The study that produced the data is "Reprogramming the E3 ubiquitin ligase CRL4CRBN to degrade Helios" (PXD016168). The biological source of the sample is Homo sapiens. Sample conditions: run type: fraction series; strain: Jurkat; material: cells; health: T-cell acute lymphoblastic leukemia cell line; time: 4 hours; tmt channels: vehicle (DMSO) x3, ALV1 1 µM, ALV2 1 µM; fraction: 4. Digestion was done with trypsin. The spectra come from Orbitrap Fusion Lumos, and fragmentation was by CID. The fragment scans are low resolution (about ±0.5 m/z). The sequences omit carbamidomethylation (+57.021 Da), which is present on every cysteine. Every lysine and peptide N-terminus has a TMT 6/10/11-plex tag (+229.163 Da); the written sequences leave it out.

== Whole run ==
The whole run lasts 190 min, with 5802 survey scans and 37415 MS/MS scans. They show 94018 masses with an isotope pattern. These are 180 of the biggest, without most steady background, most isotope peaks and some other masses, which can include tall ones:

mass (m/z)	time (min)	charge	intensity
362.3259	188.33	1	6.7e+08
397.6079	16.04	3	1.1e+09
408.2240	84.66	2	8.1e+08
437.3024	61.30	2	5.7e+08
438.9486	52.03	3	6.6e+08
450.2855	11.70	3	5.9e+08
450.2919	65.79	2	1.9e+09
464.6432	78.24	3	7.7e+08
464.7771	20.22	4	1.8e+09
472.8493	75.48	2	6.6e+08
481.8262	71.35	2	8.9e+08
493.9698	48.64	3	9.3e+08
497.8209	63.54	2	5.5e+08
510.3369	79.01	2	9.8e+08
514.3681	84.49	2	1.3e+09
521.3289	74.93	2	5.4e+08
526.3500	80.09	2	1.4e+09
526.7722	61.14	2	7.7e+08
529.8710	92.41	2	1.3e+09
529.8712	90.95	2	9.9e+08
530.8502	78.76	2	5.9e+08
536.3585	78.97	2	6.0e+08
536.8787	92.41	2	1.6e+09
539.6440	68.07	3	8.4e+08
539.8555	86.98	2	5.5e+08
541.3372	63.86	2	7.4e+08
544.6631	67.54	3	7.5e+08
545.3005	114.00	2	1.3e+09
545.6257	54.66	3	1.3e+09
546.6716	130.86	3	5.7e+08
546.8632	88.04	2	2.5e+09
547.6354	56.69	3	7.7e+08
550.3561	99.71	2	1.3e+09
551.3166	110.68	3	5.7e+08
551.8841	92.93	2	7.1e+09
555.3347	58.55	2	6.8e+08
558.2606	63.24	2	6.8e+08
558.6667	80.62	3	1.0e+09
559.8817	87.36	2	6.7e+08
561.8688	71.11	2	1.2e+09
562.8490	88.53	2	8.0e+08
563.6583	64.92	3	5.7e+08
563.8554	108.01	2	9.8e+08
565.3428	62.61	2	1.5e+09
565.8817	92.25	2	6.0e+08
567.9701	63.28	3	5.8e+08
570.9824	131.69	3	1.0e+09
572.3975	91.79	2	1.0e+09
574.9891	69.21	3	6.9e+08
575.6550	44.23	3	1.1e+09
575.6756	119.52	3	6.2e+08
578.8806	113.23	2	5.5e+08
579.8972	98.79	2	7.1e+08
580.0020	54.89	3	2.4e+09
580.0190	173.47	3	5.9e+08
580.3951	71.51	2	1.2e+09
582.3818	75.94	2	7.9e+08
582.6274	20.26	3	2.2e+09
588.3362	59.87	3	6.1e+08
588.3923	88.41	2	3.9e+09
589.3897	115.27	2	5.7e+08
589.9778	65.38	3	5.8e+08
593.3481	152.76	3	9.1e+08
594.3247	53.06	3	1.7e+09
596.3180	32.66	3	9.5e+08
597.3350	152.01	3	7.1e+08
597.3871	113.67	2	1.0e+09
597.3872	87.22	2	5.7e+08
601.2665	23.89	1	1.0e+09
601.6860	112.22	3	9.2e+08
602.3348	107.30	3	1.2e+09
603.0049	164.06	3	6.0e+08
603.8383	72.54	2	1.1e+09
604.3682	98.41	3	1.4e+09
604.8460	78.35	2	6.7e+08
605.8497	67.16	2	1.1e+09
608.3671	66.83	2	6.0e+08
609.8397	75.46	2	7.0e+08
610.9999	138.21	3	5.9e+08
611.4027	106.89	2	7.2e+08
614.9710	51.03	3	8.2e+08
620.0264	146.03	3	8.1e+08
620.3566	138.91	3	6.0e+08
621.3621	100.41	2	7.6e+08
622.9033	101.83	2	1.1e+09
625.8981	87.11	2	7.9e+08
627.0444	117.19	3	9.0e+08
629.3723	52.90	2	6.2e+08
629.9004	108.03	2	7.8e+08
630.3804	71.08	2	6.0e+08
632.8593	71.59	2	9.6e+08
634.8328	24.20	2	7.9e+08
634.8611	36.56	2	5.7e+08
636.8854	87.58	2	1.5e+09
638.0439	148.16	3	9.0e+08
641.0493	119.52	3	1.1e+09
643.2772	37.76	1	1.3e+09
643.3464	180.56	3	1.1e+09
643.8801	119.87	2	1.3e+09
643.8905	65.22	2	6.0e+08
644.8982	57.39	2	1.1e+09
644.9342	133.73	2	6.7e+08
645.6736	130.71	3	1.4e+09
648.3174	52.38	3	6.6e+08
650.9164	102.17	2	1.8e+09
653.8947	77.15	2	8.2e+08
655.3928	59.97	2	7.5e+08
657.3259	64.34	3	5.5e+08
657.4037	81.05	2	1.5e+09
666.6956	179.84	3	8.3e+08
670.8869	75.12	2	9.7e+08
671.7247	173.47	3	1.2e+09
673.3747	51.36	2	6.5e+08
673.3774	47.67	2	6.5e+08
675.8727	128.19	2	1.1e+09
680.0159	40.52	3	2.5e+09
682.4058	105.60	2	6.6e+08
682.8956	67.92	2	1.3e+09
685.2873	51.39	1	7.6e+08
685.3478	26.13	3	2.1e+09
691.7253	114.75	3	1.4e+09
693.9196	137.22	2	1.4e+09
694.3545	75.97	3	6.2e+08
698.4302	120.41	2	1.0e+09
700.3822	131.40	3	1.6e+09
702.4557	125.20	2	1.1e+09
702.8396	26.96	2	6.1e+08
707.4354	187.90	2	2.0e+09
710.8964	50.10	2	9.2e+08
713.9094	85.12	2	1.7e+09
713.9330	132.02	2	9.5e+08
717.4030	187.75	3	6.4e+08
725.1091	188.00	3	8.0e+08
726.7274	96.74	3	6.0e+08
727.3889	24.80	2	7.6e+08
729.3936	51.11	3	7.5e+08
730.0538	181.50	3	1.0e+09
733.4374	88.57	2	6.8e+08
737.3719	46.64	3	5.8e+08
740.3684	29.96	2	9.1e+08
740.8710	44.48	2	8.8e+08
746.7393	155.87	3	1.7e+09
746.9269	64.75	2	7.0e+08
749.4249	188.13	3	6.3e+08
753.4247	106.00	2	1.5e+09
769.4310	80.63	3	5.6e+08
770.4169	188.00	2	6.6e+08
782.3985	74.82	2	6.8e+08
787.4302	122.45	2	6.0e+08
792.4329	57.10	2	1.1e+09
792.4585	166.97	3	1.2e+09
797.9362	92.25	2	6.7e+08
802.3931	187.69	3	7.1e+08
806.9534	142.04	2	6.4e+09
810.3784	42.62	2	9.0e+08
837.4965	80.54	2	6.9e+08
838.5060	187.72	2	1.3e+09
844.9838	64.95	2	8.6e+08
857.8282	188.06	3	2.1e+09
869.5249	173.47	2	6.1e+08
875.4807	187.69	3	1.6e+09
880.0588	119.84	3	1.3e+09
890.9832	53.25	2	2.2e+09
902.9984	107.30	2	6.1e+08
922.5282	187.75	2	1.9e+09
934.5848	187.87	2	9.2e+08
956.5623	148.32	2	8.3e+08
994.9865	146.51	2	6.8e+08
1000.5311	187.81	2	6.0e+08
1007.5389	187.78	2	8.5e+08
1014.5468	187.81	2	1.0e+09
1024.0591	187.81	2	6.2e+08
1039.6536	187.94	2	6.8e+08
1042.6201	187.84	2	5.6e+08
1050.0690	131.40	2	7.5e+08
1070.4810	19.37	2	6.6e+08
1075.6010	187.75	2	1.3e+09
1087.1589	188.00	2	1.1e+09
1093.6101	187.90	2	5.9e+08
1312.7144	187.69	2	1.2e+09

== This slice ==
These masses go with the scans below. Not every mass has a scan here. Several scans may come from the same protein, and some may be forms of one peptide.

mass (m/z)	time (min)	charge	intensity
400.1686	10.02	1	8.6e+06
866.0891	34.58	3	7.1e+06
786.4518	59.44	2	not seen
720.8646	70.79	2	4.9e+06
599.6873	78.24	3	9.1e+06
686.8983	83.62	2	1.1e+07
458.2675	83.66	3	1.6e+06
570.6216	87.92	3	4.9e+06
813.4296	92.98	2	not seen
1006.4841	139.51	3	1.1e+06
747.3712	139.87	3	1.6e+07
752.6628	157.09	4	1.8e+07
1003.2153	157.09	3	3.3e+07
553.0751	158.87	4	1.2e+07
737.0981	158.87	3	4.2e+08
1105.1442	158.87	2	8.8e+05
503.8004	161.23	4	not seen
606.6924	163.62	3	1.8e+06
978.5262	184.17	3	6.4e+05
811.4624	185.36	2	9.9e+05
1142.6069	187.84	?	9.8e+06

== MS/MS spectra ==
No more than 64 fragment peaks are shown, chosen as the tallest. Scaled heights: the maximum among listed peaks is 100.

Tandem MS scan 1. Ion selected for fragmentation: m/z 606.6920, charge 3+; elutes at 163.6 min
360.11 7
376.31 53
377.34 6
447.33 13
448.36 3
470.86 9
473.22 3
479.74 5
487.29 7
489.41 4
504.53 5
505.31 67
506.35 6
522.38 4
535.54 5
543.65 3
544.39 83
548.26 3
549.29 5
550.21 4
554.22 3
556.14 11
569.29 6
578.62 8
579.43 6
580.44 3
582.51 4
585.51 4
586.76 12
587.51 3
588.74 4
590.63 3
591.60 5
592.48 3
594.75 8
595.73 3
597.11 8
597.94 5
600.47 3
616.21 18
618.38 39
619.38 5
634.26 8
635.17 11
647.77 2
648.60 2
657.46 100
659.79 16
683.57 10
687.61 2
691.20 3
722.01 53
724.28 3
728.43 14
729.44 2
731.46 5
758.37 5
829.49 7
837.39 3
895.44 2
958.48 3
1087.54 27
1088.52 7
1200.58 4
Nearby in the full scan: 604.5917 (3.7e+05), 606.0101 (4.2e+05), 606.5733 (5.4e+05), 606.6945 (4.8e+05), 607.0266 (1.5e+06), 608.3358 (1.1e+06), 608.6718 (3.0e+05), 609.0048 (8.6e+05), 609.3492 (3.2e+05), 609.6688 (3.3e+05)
Peptide call: DICRAIELLEK (99%)
Peaks accounted for:
360.11 7 unassigned
376.31 53 y1
377.34 6 y1 13C
447.33 13 unassigned
448.36 3 unassigned
470.86 9 b6-18^2
473.22 3 unassigned
479.74 5 b6^2
487.29 7 unassigned
489.41 4 unassigned
504.53 5 unassigned
505.31 67 y2
506.35 6 y2 13C
522.38 4 unassigned
535.54 5 unassigned
543.65 3 unassigned
544.39 83 b7^2
548.26 3 unassigned
549.29 5 unassigned
550.21 4 unassigned
554.22 3 unassigned
556.14 11 unassigned
569.29 6 unassigned
578.62 8 unassigned
579.43 6 unassigned
580.44 3 unassigned
582.51 4 unassigned
585.51 4 unassigned
586.76 12 unassigned
587.51 3 unassigned
588.74 4 unassigned
590.63 3 unassigned
591.60 5 unassigned
592.48 3 unassigned
594.75 8 unassigned
595.73 3 unassigned
597.11 8 unassigned
597.94 5 unassigned
600.47 3 unassigned
616.21 18 unassigned
618.38 39 y3
619.38 5 y3 13C
634.26 8 unassigned
635.17 11 unassigned
647.77 2 unassigned
648.60 2 unassigned
657.46 100 b9^2
659.79 16 unassigned
683.57 10 unassigned
687.61 2 unassigned
691.20 3 unassigned
722.01 53 b10^2
724.28 3 unassigned
728.43 14 y10-18^2
729.44 2 unassigned
731.46 5 y4
758.37 5 unassigned
829.49 7 unassigned
837.39 3 unassigned
895.44 2 unassigned
958.48 3 b6
1087.54 27 b7
1088.52 7 b7 13C
1200.58 4 b8

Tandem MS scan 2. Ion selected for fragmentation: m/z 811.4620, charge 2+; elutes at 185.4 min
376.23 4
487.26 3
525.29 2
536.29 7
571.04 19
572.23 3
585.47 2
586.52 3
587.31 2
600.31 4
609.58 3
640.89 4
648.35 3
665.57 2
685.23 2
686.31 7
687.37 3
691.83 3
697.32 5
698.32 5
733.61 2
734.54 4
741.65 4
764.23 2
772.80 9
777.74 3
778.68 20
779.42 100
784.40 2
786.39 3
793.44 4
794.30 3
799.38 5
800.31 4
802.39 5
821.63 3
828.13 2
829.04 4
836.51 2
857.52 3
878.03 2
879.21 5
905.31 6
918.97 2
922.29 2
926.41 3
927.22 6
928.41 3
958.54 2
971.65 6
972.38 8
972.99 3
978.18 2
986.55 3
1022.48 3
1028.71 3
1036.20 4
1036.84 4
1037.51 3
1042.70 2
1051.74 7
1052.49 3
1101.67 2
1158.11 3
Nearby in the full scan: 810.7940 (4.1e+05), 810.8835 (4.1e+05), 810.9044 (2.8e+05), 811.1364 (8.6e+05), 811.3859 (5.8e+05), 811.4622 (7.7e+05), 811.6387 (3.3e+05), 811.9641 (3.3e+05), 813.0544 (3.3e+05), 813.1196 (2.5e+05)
Peptide call: AWLWAEM[Oxidation]LK (90%)
Peaks accounted for:
376.23 4 y1
487.26 3 b2
525.29 2 unassigned
536.29 7 unassigned
571.04 19 unassigned
572.23 3 unassigned
585.47 2 unassigned
586.52 3 unassigned
587.31 2 unassigned
600.31 4 b3
609.58 3 unassigned
640.89 4 unassigned
648.35 3 unassigned
665.57 2 unassigned
685.23 2 unassigned
686.31 7 unassigned
687.37 3 unassigned
691.83 3 unassigned
697.32 5 unassigned
698.32 5 unassigned
733.61 2 unassigned
734.54 4 unassigned
741.65 4 unassigned
764.23 2 unassigned
772.80 9 unassigned
777.74 3 unassigned
778.68 20 unassigned
779.42 100 unassigned
784.40 2 unassigned
786.39 3 b4
793.44 4 unassigned
794.30 3 unassigned
799.38 5 unassigned
800.31 4 unassigned
802.39 5 unassigned
821.63 3 unassigned
828.13 2 unassigned
829.04 4 unassigned
836.51 2 y5
857.52 3 b5
878.03 2 unassigned
879.21 5 unassigned
905.31 6 unassigned
918.97 2 unassigned
922.29 2 unassigned
926.41 3 unassigned
927.22 6 unassigned
928.41 3 unassigned
958.54 2 unassigned
971.65 6 unassigned
972.38 8 unassigned
972.99 3 unassigned
978.18 2 unassigned
986.55 3 b6
1022.48 3 y6
1028.71 3 unassigned
1036.20 4 unassigned
1036.84 4 unassigned
1037.51 3 unassigned
1042.70 2 unassigned
1051.74 7 unassigned
1052.49 3 unassigned
1101.67 2 unassigned
1158.11 3 unassigned

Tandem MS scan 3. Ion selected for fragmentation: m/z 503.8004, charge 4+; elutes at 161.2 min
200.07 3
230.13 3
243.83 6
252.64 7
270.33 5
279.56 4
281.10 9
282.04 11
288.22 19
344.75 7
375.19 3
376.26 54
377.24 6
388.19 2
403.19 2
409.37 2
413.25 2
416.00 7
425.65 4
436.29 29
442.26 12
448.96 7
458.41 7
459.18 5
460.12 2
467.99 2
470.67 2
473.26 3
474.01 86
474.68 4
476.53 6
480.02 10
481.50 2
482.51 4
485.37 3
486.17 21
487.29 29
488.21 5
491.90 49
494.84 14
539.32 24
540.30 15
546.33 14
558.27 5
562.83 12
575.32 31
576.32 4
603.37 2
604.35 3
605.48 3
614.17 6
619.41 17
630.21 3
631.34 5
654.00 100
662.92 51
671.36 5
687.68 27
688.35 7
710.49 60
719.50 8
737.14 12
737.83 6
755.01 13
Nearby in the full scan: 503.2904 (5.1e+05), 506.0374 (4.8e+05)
Peptide call: HSLSELIDISIAQK (99%)
Peaks accounted for:
200.07 3 unassigned
230.13 3 unassigned
243.83 6 unassigned
252.64 7 unassigned
270.33 5 unassigned
279.56 4 unassigned
281.10 9 unassigned
282.04 11 unassigned
288.22 19 y3^2
344.75 7 unassigned
375.19 3 unassigned
376.26 54 y1
377.24 6 y1 13C
388.19 2 unassigned
403.19 2 unassigned
409.37 2 unassigned
413.25 2 unassigned
416.00 7 unassigned
425.65 4 unassigned
436.29 29 b2-18
442.26 12 unassigned
448.96 7 unassigned
458.41 7 unassigned
459.18 5 unassigned
460.12 2 unassigned
467.99 2 unassigned
470.67 2 unassigned
473.26 3 unassigned
474.01 86 unassigned
474.68 4 unassigned
476.53 6 unassigned
480.02 10 unassigned
481.50 2 unassigned
482.51 4 unassigned
485.37 3 unassigned
486.17 21 unassigned
487.29 29 y2-17
488.21 5 y2-17 13C
491.90 49 unassigned
494.84 14 unassigned
539.32 24 a3
540.30 15 unassigned
546.33 14 unassigned
558.27 5 unassigned
562.83 12 b8^2
575.32 31 y3
576.32 4 y3 13C
603.37 2 unassigned
604.35 3 unassigned
605.48 3 unassigned
614.17 6 unassigned
619.41 17 b9^2
630.21 3 unassigned
631.34 5 unassigned
654.00 100 unassigned
662.92 51 b10^2
671.36 5 unassigned
687.68 27 unassigned
688.35 7 y4
710.49 60 b11-18^2
719.50 8 unassigned
737.14 12 unassigned
737.83 6 unassigned
755.01 13 b12^2

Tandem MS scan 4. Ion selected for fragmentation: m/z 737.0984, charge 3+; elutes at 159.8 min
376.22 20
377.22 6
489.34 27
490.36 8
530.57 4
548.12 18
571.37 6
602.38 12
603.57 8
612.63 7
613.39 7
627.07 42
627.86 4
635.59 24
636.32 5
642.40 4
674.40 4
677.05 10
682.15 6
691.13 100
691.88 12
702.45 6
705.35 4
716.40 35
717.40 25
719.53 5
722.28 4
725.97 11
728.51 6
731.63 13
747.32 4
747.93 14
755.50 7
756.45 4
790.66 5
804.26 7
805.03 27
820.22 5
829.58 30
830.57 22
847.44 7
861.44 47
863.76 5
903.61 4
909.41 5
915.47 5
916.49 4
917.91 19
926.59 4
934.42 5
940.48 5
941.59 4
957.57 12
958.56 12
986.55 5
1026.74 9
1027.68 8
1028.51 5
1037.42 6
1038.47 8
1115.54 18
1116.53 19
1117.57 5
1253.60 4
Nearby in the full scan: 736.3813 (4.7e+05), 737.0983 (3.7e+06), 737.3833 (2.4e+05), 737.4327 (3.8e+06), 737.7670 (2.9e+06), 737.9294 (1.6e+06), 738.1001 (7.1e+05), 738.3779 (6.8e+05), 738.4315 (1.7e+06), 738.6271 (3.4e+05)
Peptide call: LVEALCAEHQINLIK (99%)
Peaks accounted for:
376.22 20 y1
377.22 6 y1 13C
489.34 27 y2
490.36 8 y2 13C
530.57 4 unassigned
548.12 18 y7^2
571.37 6 b3
602.38 12 y3
603.57 8 unassigned
612.63 7 unassigned
613.39 7 unassigned
627.07 42 b9^2
627.86 4 unassigned
635.59 24 unassigned
636.32 5 unassigned
642.40 4 b4
674.40 4 unassigned
677.05 10 unassigned
682.15 6 unassigned
691.13 100 b10^2
691.88 12 unassigned
702.45 6 unassigned
705.35 4 unassigned
716.40 35 y4
717.40 25 unassigned
719.53 5 unassigned
722.28 4 unassigned
725.97 11 unassigned
728.51 6 unassigned
731.63 13 unassigned
747.32 4 b11^2
747.93 14 unassigned
755.50 7 b5
756.45 4 b5 13C
790.66 5 unassigned
804.26 7 unassigned
805.03 27 unassigned
820.22 5 unassigned
829.58 30 y5
830.57 22 unassigned
847.44 7 unassigned
861.44 47 b13^2
863.76 5 unassigned
903.61 4 unassigned
909.41 5 unassigned
915.47 5 b6
916.49 4 unassigned
917.91 19 b14^2
926.59 4 unassigned
934.42 5 unassigned
940.48 5 unassigned
941.59 4 unassigned
957.57 12 y6
958.56 12 unassigned
986.55 5 b7
1026.74 9 unassigned
1027.68 8 unassigned
1028.51 5 unassigned
1037.42 6 unassigned
1038.47 8 unassigned
1115.54 18 b8
1116.53 19 unassigned
1117.57 5 unassigned
1253.60 4 unassigned

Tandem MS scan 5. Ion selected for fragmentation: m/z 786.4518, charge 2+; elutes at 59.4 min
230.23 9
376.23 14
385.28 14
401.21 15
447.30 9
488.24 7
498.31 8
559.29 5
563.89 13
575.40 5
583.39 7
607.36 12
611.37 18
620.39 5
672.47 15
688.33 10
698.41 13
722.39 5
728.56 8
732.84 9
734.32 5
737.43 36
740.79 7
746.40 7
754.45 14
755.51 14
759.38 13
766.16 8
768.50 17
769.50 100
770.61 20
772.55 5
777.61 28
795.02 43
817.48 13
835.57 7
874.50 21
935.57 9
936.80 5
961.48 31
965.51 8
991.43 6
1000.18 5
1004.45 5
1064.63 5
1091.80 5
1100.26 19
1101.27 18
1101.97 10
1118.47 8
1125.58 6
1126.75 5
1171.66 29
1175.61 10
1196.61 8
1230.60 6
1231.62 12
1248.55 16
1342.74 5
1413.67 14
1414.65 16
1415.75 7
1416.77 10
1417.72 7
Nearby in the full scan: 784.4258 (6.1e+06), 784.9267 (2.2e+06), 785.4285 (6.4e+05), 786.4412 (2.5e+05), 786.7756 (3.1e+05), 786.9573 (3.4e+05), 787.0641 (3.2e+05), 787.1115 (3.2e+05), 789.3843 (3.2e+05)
Peptide call: GNPISGPICAK (99%)
Peaks accounted for:
230.23 9 unassigned
376.23 14 y1
385.28 14 unassigned
401.21 15 b2
447.30 9 y2
488.24 7 unassigned
498.31 8 b3
559.29 5 unassigned
563.89 13 unassigned
575.40 5 unassigned
583.39 7 a4
607.36 12 y3
611.37 18 b4
620.39 5 unassigned
672.47 15 unassigned
688.33 10 unassigned
698.41 13 b5
722.39 5 unassigned
728.56 8 unassigned
732.84 9 unassigned
734.32 5 unassigned
737.43 36 b6-18
740.79 7 unassigned
746.40 7 unassigned
754.45 14 unassigned
755.51 14 b6
759.38 13 unassigned
766.16 8 unassigned
768.50 17 unassigned
769.50 100 unassigned
770.61 20 unassigned
772.55 5 unassigned
777.61 28 prec-18^2
795.02 43 unassigned
817.48 13 y5
835.57 7 b7-17
874.50 21 y6
935.57 9 unassigned
936.80 5 unassigned
961.48 31 y7
965.51 8 b8
991.43 6 unassigned
1000.18 5 unassigned
1004.45 5 unassigned
1064.63 5 unassigned
1091.80 5 unassigned
1100.26 19 unassigned
1101.27 18 unassigned
1101.97 10 unassigned
1118.47 8 unassigned
1125.58 6 b9
1126.75 5 unassigned
1171.66 29 y9
1175.61 10 unassigned
1196.61 8 b10
1230.60 6 unassigned
1231.62 12 unassigned
1248.55 16 unassigned
1342.74 5 unassigned
1413.67 14 unassigned
1414.65 16 unassigned
1415.75 7 unassigned
1416.77 10 unassigned
1417.72 7 unassigned

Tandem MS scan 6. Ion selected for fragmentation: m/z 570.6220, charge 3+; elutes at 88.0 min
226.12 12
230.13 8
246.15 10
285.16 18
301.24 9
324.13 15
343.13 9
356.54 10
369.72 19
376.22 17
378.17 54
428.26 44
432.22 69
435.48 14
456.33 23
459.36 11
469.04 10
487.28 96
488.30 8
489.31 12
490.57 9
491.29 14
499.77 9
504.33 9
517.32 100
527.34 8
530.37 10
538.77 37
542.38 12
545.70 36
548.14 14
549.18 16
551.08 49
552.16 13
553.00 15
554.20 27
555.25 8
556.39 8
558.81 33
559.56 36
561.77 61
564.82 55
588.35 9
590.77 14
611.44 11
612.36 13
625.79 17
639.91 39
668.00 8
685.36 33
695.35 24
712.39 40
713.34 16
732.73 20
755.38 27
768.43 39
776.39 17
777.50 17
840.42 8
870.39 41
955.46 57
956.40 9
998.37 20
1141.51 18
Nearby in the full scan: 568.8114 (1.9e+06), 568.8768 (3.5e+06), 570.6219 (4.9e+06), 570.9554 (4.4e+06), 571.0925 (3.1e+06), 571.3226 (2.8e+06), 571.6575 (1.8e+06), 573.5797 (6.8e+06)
Peptide call: WAPQQDWHWAR (99%)
Peaks accounted for:
226.12 12 unassigned
230.13 8 unassigned
246.15 10 y2
285.16 18 unassigned
301.24 9 unassigned
324.13 15 unassigned
343.13 9 unassigned
356.54 10 unassigned
369.72 19 unassigned
376.22 17 unassigned
378.17 54 y5^2
428.26 44 unassigned
432.22 69 y3
435.48 14 unassigned
456.33 23 unassigned
459.36 11 a2
469.04 10 unassigned
487.28 96 b2
488.30 8 b2 13C
489.31 12 unassigned
490.57 9 unassigned
491.29 14 unassigned
499.77 9 y7^2
504.33 9 unassigned
517.32 100 unassigned
527.34 8 unassigned
530.37 10 unassigned
538.77 37 unassigned
542.38 12 unassigned
545.70 36 unassigned
548.14 14 unassigned
549.18 16 unassigned
551.08 49 unassigned
552.16 13 unassigned
553.00 15 unassigned
554.20 27 unassigned
555.25 8 unassigned
556.39 8 a3
558.81 33 unassigned
559.56 36 unassigned
561.77 61 unassigned
564.82 55 prec-18^3
588.35 9 unassigned
590.77 14 unassigned
611.44 11 unassigned
612.36 13 y9^2
625.79 17 unassigned
639.91 39 b8^2
668.00 8 unassigned
685.36 33 unassigned
695.35 24 b4-17
712.39 40 b4
713.34 16 b4 13C
732.73 20 b9^2
755.38 27 y5
768.43 39 b10^2
776.39 17 unassigned
777.50 17 unassigned
840.42 8 b5
870.39 41 y6
955.46 57 b6
956.40 9 b6 13C
998.37 20 y7
1141.51 18 b7

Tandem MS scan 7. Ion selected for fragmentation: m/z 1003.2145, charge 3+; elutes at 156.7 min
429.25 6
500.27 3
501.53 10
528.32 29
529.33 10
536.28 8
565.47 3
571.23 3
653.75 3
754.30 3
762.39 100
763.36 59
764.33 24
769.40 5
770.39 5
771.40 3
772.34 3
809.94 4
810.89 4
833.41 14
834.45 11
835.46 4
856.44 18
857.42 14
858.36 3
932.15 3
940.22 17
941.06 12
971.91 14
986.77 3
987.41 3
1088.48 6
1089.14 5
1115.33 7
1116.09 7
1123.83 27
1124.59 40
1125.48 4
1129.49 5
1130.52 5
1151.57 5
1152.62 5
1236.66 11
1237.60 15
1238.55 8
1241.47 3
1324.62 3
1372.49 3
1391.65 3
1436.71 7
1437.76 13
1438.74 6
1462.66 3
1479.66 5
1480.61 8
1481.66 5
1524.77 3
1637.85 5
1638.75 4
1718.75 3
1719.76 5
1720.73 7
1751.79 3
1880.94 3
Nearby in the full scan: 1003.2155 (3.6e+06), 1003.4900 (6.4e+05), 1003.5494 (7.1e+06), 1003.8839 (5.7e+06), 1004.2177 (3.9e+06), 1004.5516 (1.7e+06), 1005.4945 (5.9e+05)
Peptide call: AQVPGSSPGLLSLSLNQQPAAPECK (99%)
Peaks accounted for:
429.25 6 b2
500.27 3 a3
501.53 10 y7^2
528.32 29 b3
529.33 10 b3 13C
536.28 8 y2
565.47 3 y8^2
571.23 3 unassigned
653.75 3 unassigned
754.30 3 unassigned
762.39 100 y4
763.36 59 y4 13C
764.33 24 unassigned
769.40 5 b6
770.39 5 unassigned
771.40 3 unassigned
772.34 3 unassigned
809.94 4 b15-18^2
810.89 4 unassigned
833.41 14 y5
834.45 11 unassigned
835.46 4 unassigned
856.44 18 b7
857.42 14 unassigned
858.36 3 unassigned
932.15 3 unassigned
940.22 17 b17^2
941.06 12 unassigned
971.91 14 unassigned
986.77 3 unassigned
987.41 3 unassigned
1088.48 6 unassigned
1089.14 5 unassigned
1115.33 7 unassigned
1116.09 7 unassigned
1123.83 27 b21^2
1124.59 40 unassigned
1125.48 4 unassigned
1129.49 5 y8
1130.52 5 unassigned
1151.57 5 unassigned
1152.62 5 unassigned
1236.66 11 b11 or b23^2
1237.60 15 unassigned
1238.55 8 unassigned
1241.47 3 unassigned
1324.62 3 unassigned
1372.49 3 unassigned
1391.65 3 unassigned
1436.71 7 b13
1437.76 13 unassigned
1438.74 6 unassigned
1462.66 3 unassigned
1479.66 5 unassigned
1480.61 8 unassigned
1481.66 5 unassigned
1524.77 3 unassigned
1637.85 5 unassigned
1638.75 4 unassigned
1718.75 3 unassigned
1719.76 5 unassigned
1720.73 7 unassigned
1751.79 3 unassigned
1880.94 3 unassigned

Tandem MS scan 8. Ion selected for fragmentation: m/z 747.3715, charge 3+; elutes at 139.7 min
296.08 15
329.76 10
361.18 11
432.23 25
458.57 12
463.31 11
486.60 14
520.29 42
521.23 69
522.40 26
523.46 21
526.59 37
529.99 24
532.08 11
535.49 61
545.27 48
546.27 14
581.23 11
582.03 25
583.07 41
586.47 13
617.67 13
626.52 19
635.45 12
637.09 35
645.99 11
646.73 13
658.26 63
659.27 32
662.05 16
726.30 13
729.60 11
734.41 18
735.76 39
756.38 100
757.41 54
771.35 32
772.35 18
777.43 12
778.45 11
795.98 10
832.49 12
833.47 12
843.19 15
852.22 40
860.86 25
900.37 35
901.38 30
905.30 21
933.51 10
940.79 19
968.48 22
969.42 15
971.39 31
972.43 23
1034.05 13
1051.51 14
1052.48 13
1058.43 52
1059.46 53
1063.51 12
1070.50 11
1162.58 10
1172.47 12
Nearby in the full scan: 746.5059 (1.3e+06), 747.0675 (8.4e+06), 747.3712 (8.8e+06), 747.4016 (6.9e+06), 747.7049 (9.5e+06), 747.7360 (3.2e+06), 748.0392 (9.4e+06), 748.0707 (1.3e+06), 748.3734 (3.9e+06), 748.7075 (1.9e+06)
Peptide call: SDLPNPDTLSAELHCWR (99%)
Peaks accounted for:
296.08 15 unassigned
329.76 10 y4^2
361.18 11 y2
432.23 25 b2
458.57 12 unassigned
463.31 11 unassigned
486.60 14 unassigned
520.29 42 unassigned
521.23 69 y3
522.40 26 y3 13C
523.46 21 unassigned
526.59 37 unassigned
529.99 24 y8^2
532.08 11 unassigned
535.49 61 b8^2
545.27 48 b3
546.27 14 b3 13C
581.23 11 unassigned
582.03 25 unassigned
583.07 41 b9-18^2
586.47 13 y9^2
617.67 13 unassigned
626.52 19 b10-18^2
635.45 12 b10^2
637.09 35 y10^2
645.99 11 unassigned
646.73 13 unassigned
658.26 63 y4
659.27 32 y4 13C
662.05 16 b11-18^2
726.30 13 b12-18^2
729.60 11 unassigned
734.41 18 unassigned
735.76 39 b12^2
756.38 100 b5
757.41 54 b5 13C
771.35 32 y5
772.35 18 y5 13C
777.43 12 unassigned
778.45 11 unassigned
795.98 10 unassigned
832.49 12 unassigned
833.47 12 unassigned
843.19 15 unassigned
852.22 40 unassigned
860.86 25 unassigned
900.37 35 y6
901.38 30 unassigned
905.30 21 unassigned
933.51 10 unassigned
940.79 19 unassigned
968.48 22 b7
969.42 15 b7 13C
971.39 31 y7
972.43 23 y7 13C
1034.05 13 unassigned
1051.51 14 b8-18
1052.48 13 unassigned
1058.43 52 y8
1059.46 53 unassigned
1063.51 12 unassigned
1070.50 11 unassigned
1162.58 10 unassigned
1172.47 12 unassigned

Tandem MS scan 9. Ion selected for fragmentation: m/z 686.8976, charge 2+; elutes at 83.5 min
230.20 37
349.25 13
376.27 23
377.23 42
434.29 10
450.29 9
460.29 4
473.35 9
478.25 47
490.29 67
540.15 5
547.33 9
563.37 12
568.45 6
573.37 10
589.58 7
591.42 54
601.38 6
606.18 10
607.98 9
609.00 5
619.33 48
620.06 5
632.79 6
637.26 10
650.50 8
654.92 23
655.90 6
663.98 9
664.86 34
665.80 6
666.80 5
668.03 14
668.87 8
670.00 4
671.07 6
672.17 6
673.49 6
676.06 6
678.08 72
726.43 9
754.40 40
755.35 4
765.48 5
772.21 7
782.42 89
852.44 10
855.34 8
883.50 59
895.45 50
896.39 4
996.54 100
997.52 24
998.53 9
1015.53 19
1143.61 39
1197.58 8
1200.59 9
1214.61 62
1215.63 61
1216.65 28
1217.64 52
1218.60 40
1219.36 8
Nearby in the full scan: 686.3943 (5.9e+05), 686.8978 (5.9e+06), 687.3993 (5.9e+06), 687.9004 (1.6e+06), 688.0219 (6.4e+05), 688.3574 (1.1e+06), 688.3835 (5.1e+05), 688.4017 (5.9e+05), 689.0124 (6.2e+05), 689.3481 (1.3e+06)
Peptide call: FTLYENK (99%)
Peaks accounted for:
230.20 37 unassigned
349.25 13 a1
376.27 23 y1
377.23 42 b1
434.29 10 unassigned
450.29 9 a2
460.29 4 b2-18
473.35 9 y2-17
478.25 47 b2
490.29 67 y2
540.15 5 unassigned
547.33 9 unassigned
563.37 12 a3
568.45 6 unassigned
573.37 10 b3-18
589.58 7 unassigned
591.42 54 b3
601.38 6 y3-18
606.18 10 unassigned
607.98 9 unassigned
609.00 5 unassigned
619.33 48 y3
620.06 5 unassigned
632.79 6 unassigned
637.26 10 unassigned
650.50 8 unassigned
654.92 23 unassigned
655.90 6 unassigned
663.98 9 unassigned
664.86 34 unassigned
665.80 6 unassigned
666.80 5 unassigned
668.03 14 unassigned
668.87 8 unassigned
670.00 4 unassigned
671.07 6 unassigned
672.17 6 unassigned
673.49 6 unassigned
676.06 6 unassigned
678.08 72 prec-18^2
726.43 9 a4
754.40 40 b4
755.35 4 b4 13C
765.48 5 y4-17
772.21 7 unassigned
782.42 89 y4
852.44 10 unassigned
855.34 8 unassigned
883.50 59 b5
895.45 50 y5
896.39 4 y5 13C
996.54 100 y6
997.52 24 b6
998.53 9 b6 13C
1015.53 19 unassigned
1143.61 39 unassigned
1197.58 8 unassigned
1200.59 9 unassigned
1214.61 62 unassigned
1215.63 61 unassigned
1216.65 28 unassigned
1217.64 52 unassigned
1218.60 40 unassigned
1219.36 8 unassigned

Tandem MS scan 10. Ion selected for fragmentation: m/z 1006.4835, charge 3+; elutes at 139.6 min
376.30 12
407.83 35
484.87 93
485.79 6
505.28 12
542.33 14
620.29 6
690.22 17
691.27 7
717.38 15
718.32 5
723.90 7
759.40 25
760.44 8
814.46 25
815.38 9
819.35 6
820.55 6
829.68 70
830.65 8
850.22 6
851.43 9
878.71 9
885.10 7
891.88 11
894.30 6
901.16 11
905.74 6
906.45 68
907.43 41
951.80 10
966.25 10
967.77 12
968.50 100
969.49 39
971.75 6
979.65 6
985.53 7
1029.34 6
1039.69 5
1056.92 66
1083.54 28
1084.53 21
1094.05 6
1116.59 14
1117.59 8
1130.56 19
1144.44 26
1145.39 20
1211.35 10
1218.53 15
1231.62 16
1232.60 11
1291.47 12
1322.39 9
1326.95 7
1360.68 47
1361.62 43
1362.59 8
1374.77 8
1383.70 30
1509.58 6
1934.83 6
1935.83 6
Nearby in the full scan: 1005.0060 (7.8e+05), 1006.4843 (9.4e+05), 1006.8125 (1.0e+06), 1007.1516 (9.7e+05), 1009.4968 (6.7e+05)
Peptide call: SAELEFPLDEPDSM[Oxidation]GADPGPPDEK (99%)
Peaks accounted for:
376.30 12 y1
407.83 35 y5^2
484.87 93 y7^2
485.79 6 unassigned
505.28 12 y2
542.33 14 y8^2
620.29 6 y3
690.22 17 unassigned
691.27 7 unassigned
717.38 15 y4
718.32 5 y4 13C
723.90 7 unassigned
759.40 25 b5
760.44 8 b5 13C
814.46 25 y5
815.38 9 y5 13C
819.35 6 unassigned
820.55 6 unassigned
829.68 70 y14^2
830.65 8 unassigned
850.22 6 unassigned
851.43 9 unassigned
878.71 9 unassigned
885.10 7 y15-18^2
891.88 11 unassigned
894.30 6 unassigned
901.16 11 unassigned
905.74 6 unassigned
906.45 68 b6
907.43 41 b6 13C
951.80 10 y16^2
966.25 10 unassigned
967.77 12 b16^2
968.50 100 y7
969.49 39 y7 13C
971.75 6 unassigned
979.65 6 unassigned
985.53 7 b7-18
1029.34 6 unassigned
1039.69 5 unassigned
1056.92 66 y18^2
1083.54 28 y8
1084.53 21 y8 13C
1094.05 6 unassigned
1116.59 14 b8
1117.59 8 b8 13C
1130.56 19 unassigned
1144.44 26 unassigned
1145.39 20 unassigned
1211.35 10 unassigned
1218.53 15 unassigned
1231.62 16 b9
1232.60 11 b9 13C
1291.47 12 unassigned
1322.39 9 unassigned
1326.95 7 unassigned
1360.68 47 b10
1361.62 43 b10 13C
1362.59 8 unassigned
1374.77 8 unassigned
1383.70 30 unassigned
1509.58 6 unassigned
1934.83 6 b16
1935.83 6 b16 13C

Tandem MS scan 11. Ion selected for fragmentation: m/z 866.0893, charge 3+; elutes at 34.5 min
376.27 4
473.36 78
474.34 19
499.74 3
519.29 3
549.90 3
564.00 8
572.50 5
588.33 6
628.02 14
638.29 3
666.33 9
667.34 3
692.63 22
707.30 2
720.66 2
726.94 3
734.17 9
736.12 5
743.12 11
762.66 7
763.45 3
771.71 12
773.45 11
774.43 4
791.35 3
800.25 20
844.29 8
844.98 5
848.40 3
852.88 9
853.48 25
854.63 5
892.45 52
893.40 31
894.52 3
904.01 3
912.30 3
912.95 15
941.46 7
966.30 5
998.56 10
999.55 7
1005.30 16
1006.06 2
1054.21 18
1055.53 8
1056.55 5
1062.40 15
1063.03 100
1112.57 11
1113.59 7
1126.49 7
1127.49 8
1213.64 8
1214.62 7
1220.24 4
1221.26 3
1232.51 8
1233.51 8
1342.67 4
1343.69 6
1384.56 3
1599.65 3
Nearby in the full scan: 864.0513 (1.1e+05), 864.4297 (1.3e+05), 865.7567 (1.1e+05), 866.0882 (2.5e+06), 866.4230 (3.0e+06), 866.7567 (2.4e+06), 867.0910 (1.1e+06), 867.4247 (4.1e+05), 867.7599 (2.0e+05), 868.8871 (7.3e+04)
Peptide call: ECFPEPHQETGGPQGQDPK (99%)
Peaks accounted for:
376.27 4 y1
473.36 78 y2
474.34 19 y2 13C
499.74 3 y7^2
519.29 3 b2
549.90 3 unassigned
564.00 8 b7^2
572.50 5 unassigned
588.33 6 y3
628.02 14 b8^2
638.29 3 a3
666.33 9 b3
667.34 3 b3 13C
692.63 22 b9^2
707.30 2 unassigned
720.66 2 unassigned
726.94 3 y12-18^2
734.17 9 b10-18^2 or b10-17^2
736.12 5 y12^2
743.12 11 b10^2
762.66 7 unassigned
763.45 3 unassigned
771.71 12 b11^2
773.45 11 y5
774.43 4 y5 13C
791.35 3 unassigned
800.25 20 b12^2
844.29 8 unassigned
844.98 5 unassigned
848.40 3 b13^2
852.88 9 y14^2
853.48 25 unassigned
854.63 5 unassigned
892.45 52 b5
893.40 31 b5 13C
894.52 3 unassigned
904.01 3 unassigned
912.30 3 unassigned
912.95 15 unassigned
941.46 7 unassigned
966.30 5 unassigned
998.56 10 y7
999.55 7 y7 13C
1005.30 16 b16^2
1006.06 2 unassigned
1054.21 18 unassigned
1055.53 8 y8
1056.55 5 y8 13C
1062.40 15 b17^2
1063.03 100 unassigned
1112.57 11 y9
1113.59 7 y9 13C
1126.49 7 b7
1127.49 8 unassigned
1213.64 8 y10
1214.62 7 y10 13C
1220.24 4 unassigned
1221.26 3 unassigned
1232.51 8 unassigned
1233.51 8 unassigned
1342.67 4 y11
1343.69 6 unassigned
1384.56 3 unassigned
1599.65 3 unassigned

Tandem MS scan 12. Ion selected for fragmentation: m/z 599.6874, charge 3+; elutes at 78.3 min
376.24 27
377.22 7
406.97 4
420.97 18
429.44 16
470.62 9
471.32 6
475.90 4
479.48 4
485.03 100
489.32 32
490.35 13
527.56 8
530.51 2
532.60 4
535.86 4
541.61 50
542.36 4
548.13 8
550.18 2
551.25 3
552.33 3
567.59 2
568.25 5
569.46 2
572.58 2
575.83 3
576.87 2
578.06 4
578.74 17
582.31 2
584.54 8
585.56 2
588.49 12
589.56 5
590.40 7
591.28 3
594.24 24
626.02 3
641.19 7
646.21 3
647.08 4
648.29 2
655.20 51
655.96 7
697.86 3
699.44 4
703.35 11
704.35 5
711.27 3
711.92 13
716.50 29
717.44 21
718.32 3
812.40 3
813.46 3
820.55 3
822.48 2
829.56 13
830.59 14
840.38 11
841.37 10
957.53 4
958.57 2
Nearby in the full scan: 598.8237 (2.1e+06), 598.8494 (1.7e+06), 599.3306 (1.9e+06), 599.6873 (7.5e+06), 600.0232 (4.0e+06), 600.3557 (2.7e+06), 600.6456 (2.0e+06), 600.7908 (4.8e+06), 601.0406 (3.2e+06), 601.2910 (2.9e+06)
Relative to scan 4, the neutral mass is about 412.23 Da lighter. Shared peaks include scan 4's y1, y2, y4, y5 and y6. Shifted by that mass, divided by the ion's charge: that scan's b8 to 703.35 (b4 here), b9^2 to 420.97 (b5^2 here), b10^2 to 485.03 (b6^2 here), b11^2 to 541.61 (b7^2 here), b13^2 to 655.20 (b9^2 here).
Peptide call: LCAEHQINLIK (99%)
Peaks accounted for:
376.24 27 y1
377.22 7 y1 13C
406.97 4 unassigned
420.97 18 b5^2
429.44 16 unassigned
470.62 9 unassigned
471.32 6 unassigned
475.90 4 unassigned
479.48 4 unassigned
485.03 100 b6^2
489.32 32 y2
490.35 13 y2 13C
527.56 8 unassigned
530.51 2 unassigned
532.60 4 unassigned
535.86 4 unassigned
541.61 50 b7^2
542.36 4 unassigned
548.13 8 unassigned
550.18 2 unassigned
551.25 3 unassigned
552.33 3 unassigned
567.59 2 unassigned
568.25 5 unassigned
569.46 2 unassigned
572.58 2 unassigned
575.83 3 unassigned
576.87 2 unassigned
578.06 4 unassigned
578.74 17 unassigned
582.31 2 unassigned
584.54 8 unassigned
585.56 2 unassigned
588.49 12 unassigned
589.56 5 unassigned
590.40 7 unassigned
591.28 3 unassigned
594.24 24 unassigned
626.02 3 unassigned
641.19 7 unassigned
646.21 3 unassigned
647.08 4 unassigned
648.29 2 unassigned
655.20 51 b9^2
655.96 7 unassigned
697.86 3 unassigned
699.44 4 y4-17
703.35 11 b4
704.35 5 b4 13C
711.27 3 unassigned
711.92 13 unassigned
716.50 29 y4
717.44 21 unassigned
718.32 3 unassigned
812.40 3 unassigned
813.46 3 unassigned
820.55 3 unassigned
822.48 2 unassigned
829.56 13 y5
830.59 14 unassigned
840.38 11 b5
841.37 10 unassigned
957.53 4 y6
958.57 2 y6 13C

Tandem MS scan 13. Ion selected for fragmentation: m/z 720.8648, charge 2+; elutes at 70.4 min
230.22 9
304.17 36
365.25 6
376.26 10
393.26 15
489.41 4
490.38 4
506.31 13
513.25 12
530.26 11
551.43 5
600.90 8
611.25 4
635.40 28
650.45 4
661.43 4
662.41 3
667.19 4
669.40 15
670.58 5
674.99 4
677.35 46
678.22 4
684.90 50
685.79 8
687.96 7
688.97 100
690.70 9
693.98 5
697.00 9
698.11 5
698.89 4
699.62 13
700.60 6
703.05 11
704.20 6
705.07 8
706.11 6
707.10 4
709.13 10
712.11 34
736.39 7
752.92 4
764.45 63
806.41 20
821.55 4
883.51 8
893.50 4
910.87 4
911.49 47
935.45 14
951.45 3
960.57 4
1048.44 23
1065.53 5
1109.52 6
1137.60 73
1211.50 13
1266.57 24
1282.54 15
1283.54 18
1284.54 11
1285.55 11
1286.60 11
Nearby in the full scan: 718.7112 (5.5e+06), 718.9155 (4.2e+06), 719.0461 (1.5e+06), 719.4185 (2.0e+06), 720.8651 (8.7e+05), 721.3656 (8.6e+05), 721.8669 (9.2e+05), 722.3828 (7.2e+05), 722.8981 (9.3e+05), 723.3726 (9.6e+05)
Peptide call: YLEEFPEER (99%)
Peaks accounted for:
230.22 9 unassigned
304.17 36 y2
365.25 6 a1
376.26 10 unassigned
393.26 15 b1
489.41 4 unassigned
490.38 4 unassigned
506.31 13 b2
513.25 12 y4-17
530.26 11 y4
551.43 5 unassigned
600.90 8 unassigned
611.25 4 unassigned
635.40 28 b3
650.45 4 unassigned
661.43 4 unassigned
662.41 3 unassigned
667.19 4 unassigned
669.40 15 unassigned
670.58 5 unassigned
674.99 4 unassigned
677.35 46 y5
678.22 4 y5 13C
684.90 50 unassigned
685.79 8 unassigned
687.96 7 unassigned
688.97 100 unassigned
690.70 9 unassigned
693.98 5 unassigned
697.00 9 unassigned
698.11 5 unassigned
698.89 4 unassigned
699.62 13 unassigned
700.60 6 unassigned
703.05 11 unassigned
704.20 6 unassigned
705.07 8 unassigned
706.11 6 unassigned
707.10 4 unassigned
709.13 10 unassigned
712.11 34 prec-18^2
736.39 7 a4
752.92 4 unassigned
764.45 63 b4
806.41 20 y6
821.55 4 unassigned
883.51 8 a5
893.50 4 b5-18
910.87 4 unassigned
911.49 47 b5
935.45 14 y7
951.45 3 unassigned
960.57 4 unassigned
1048.44 23 y8
1065.53 5 unassigned
1109.52 6 a7
1137.60 73 b7
1211.50 13 unassigned
1266.57 24 b8
1282.54 15 unassigned
1283.54 18 unassigned
1284.54 11 unassigned
1285.55 11 unassigned
1286.60 11 unassigned

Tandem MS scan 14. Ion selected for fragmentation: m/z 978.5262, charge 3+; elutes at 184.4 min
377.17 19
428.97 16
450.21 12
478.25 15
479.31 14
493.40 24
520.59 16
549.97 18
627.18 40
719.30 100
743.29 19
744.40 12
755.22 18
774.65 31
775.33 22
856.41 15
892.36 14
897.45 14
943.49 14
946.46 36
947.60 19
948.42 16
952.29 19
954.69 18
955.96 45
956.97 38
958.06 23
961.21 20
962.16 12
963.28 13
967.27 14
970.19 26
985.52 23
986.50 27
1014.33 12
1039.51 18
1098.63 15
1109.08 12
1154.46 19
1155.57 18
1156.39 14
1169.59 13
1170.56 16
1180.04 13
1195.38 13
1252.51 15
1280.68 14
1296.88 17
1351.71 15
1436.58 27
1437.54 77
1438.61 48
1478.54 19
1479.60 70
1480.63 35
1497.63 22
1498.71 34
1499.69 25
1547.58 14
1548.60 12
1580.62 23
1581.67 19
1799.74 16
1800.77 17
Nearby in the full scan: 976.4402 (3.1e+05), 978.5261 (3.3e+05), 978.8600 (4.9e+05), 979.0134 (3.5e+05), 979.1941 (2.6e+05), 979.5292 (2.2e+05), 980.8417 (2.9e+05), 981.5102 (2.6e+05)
Peptide call: LNATNIELATVQPGQN[Deamidated]FHMFTK (90%)
Peaks accounted for:
377.17 19 unassigned
428.97 16 unassigned
450.21 12 unassigned
478.25 15 unassigned
479.31 14 unassigned
493.40 24 b7^2
520.59 16 unassigned
549.97 18 unassigned
627.18 40 unassigned
719.30 100 y10^2
743.29 19 b5
744.40 12 unassigned
755.22 18 y4
774.65 31 unassigned
775.33 22 unassigned
856.41 15 b6
892.36 14 y5
897.45 14 unassigned
943.49 14 unassigned
946.46 36 unassigned
947.60 19 unassigned
948.42 16 unassigned
952.29 19 unassigned
954.69 18 unassigned
955.96 45 unassigned
956.97 38 unassigned
958.06 23 unassigned
961.21 20 unassigned
962.16 12 unassigned
963.28 13 unassigned
967.27 14 unassigned
970.19 26 unassigned
985.52 23 b7
986.50 27 unassigned
1014.33 12 unassigned
1039.51 18 y6 or y16^2
1098.63 15 b8
1109.08 12 unassigned
1154.46 19 y7
1155.57 18 unassigned
1156.39 14 unassigned
1169.59 13 b9
1170.56 16 unassigned
1180.04 13 unassigned
1195.38 13 unassigned
1252.51 15 b10-18
1280.68 14 unassigned
1296.88 17 unassigned
1351.71 15 b11-18
1436.58 27 y10
1437.54 77 unassigned
1438.61 48 unassigned
1478.54 19 unassigned
1479.60 70 unassigned
1480.63 35 unassigned
1497.63 22 b12
1498.71 34 unassigned
1499.69 25 unassigned
1547.58 14 unassigned
1548.60 12 unassigned
1580.62 23 unassigned
1581.67 19 unassigned
1799.74 16 unassigned
1800.77 17 unassigned

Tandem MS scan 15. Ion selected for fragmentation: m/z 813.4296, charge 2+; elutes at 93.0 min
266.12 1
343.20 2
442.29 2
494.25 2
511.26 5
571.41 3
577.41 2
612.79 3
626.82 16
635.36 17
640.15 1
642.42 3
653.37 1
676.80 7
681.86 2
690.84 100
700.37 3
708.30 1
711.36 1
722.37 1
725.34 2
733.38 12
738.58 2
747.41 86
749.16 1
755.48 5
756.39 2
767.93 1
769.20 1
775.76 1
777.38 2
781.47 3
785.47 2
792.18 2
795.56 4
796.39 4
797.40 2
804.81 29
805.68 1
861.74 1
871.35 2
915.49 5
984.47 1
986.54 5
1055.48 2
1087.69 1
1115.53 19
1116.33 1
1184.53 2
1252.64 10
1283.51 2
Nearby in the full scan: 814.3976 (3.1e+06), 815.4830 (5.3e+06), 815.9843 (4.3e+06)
Relative to scan 4, this peptide measures about 583.43 Da lighter. Recurring here: scan 4's b4, b5, b6, b7, b8, b9^2, b10^2 and b11^2.
Peptide call: LVEALCAEHQIN (99%)
Peaks accounted for:
266.12 1 unassigned
343.20 2 unassigned
442.29 2 unassigned
494.25 2 unassigned
511.26 5 y4
571.41 3 b3
577.41 2 unassigned
612.79 3 unassigned
626.82 16 b9^2
635.36 17 unassigned
640.15 1 unassigned
642.42 3 b4
653.37 1 unassigned
676.80 7 unassigned
681.86 2 unassigned
690.84 100 b10^2
700.37 3 unassigned
708.30 1 unassigned
711.36 1 unassigned
722.37 1 unassigned
725.34 2 unassigned
733.38 12 unassigned
738.58 2 unassigned
747.41 86 b11^2
749.16 1 unassigned
755.48 5 b5
756.39 2 b5 13C
767.93 1 unassigned
769.20 1 unassigned
775.76 1 unassigned
777.38 2 unassigned
781.47 3 unassigned
785.47 2 unassigned
792.18 2 unassigned
795.56 4 unassigned
796.39 4 unassigned
797.40 2 unassigned
804.81 29 unassigned
805.68 1 unassigned
861.74 1 unassigned
871.35 2 y7
915.49 5 b6
984.47 1 unassigned
986.54 5 b7
1055.48 2 unassigned
1087.69 1 unassigned
1115.53 19 b8
1116.33 1 b8 13C
1184.53 2 unassigned
1252.64 10 b9
1283.51 2 y11

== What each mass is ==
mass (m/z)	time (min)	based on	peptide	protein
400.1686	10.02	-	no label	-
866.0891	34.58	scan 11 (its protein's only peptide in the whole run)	ECFPEPHQETGGPQGQDPK	HEMGN (rests on one peptide)
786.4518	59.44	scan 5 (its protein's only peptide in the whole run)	GNPISGPICAK	JRKL (rests on one peptide)
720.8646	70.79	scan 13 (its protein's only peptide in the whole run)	YLEEFPEER	IPPK (rests on one peptide)
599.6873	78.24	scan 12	LCAEHQINLIK	RPS12
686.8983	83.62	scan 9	FTLYENK	POLR1E
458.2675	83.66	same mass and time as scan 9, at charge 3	FTLYENK	POLR1E
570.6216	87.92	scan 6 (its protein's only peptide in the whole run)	WAPQQDWHWAR	KMT5C (rests on one peptide)
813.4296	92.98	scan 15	LVEALCAEHQIN	RPS12
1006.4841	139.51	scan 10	SAELEFPLDEPDSM[Oxidation]GADPGPPDEK	DGCR8
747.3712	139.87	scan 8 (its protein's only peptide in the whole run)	SDLPNPDTLSAELHCWR	THAP12 (rests on one peptide)
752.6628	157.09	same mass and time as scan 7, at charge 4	AQVPGSSPGLLSLSLNQQPAAPECK	THOC6
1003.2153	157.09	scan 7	AQVPGSSPGLLSLSLNQQPAAPECK	THOC6
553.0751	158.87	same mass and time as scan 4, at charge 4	LVEALCAEHQINLIK	RPS12
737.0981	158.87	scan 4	LVEALCAEHQINLIK	RPS12
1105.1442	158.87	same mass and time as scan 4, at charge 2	LVEALCAEHQINLIK	RPS12
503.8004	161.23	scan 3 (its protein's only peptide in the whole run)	HSLSELIDISIAQK	ANAPC5 (rests on one peptide)
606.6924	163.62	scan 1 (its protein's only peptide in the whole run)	DICRAIELLEK	LIN7C (rests on one peptide)
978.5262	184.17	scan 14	LNATNIELATVQPGQN[Deamidated]FHMFTK	PSMA5
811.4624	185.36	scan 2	AWLWAEM[Oxidation]LK	THOC6
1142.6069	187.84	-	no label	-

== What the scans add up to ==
- Scans 2 and 7: 2 peptides of THO complex subunit 6 (THOC6, Q86W42). These scans cover residues 99-107 and 291-315 of its 341 residues.
- Scans 4, 12 and 15: 3 peptides of Small ribosomal subunit protein eS12 (RPS12, P25398). These scans cover residues 64-78 of its 132 residues.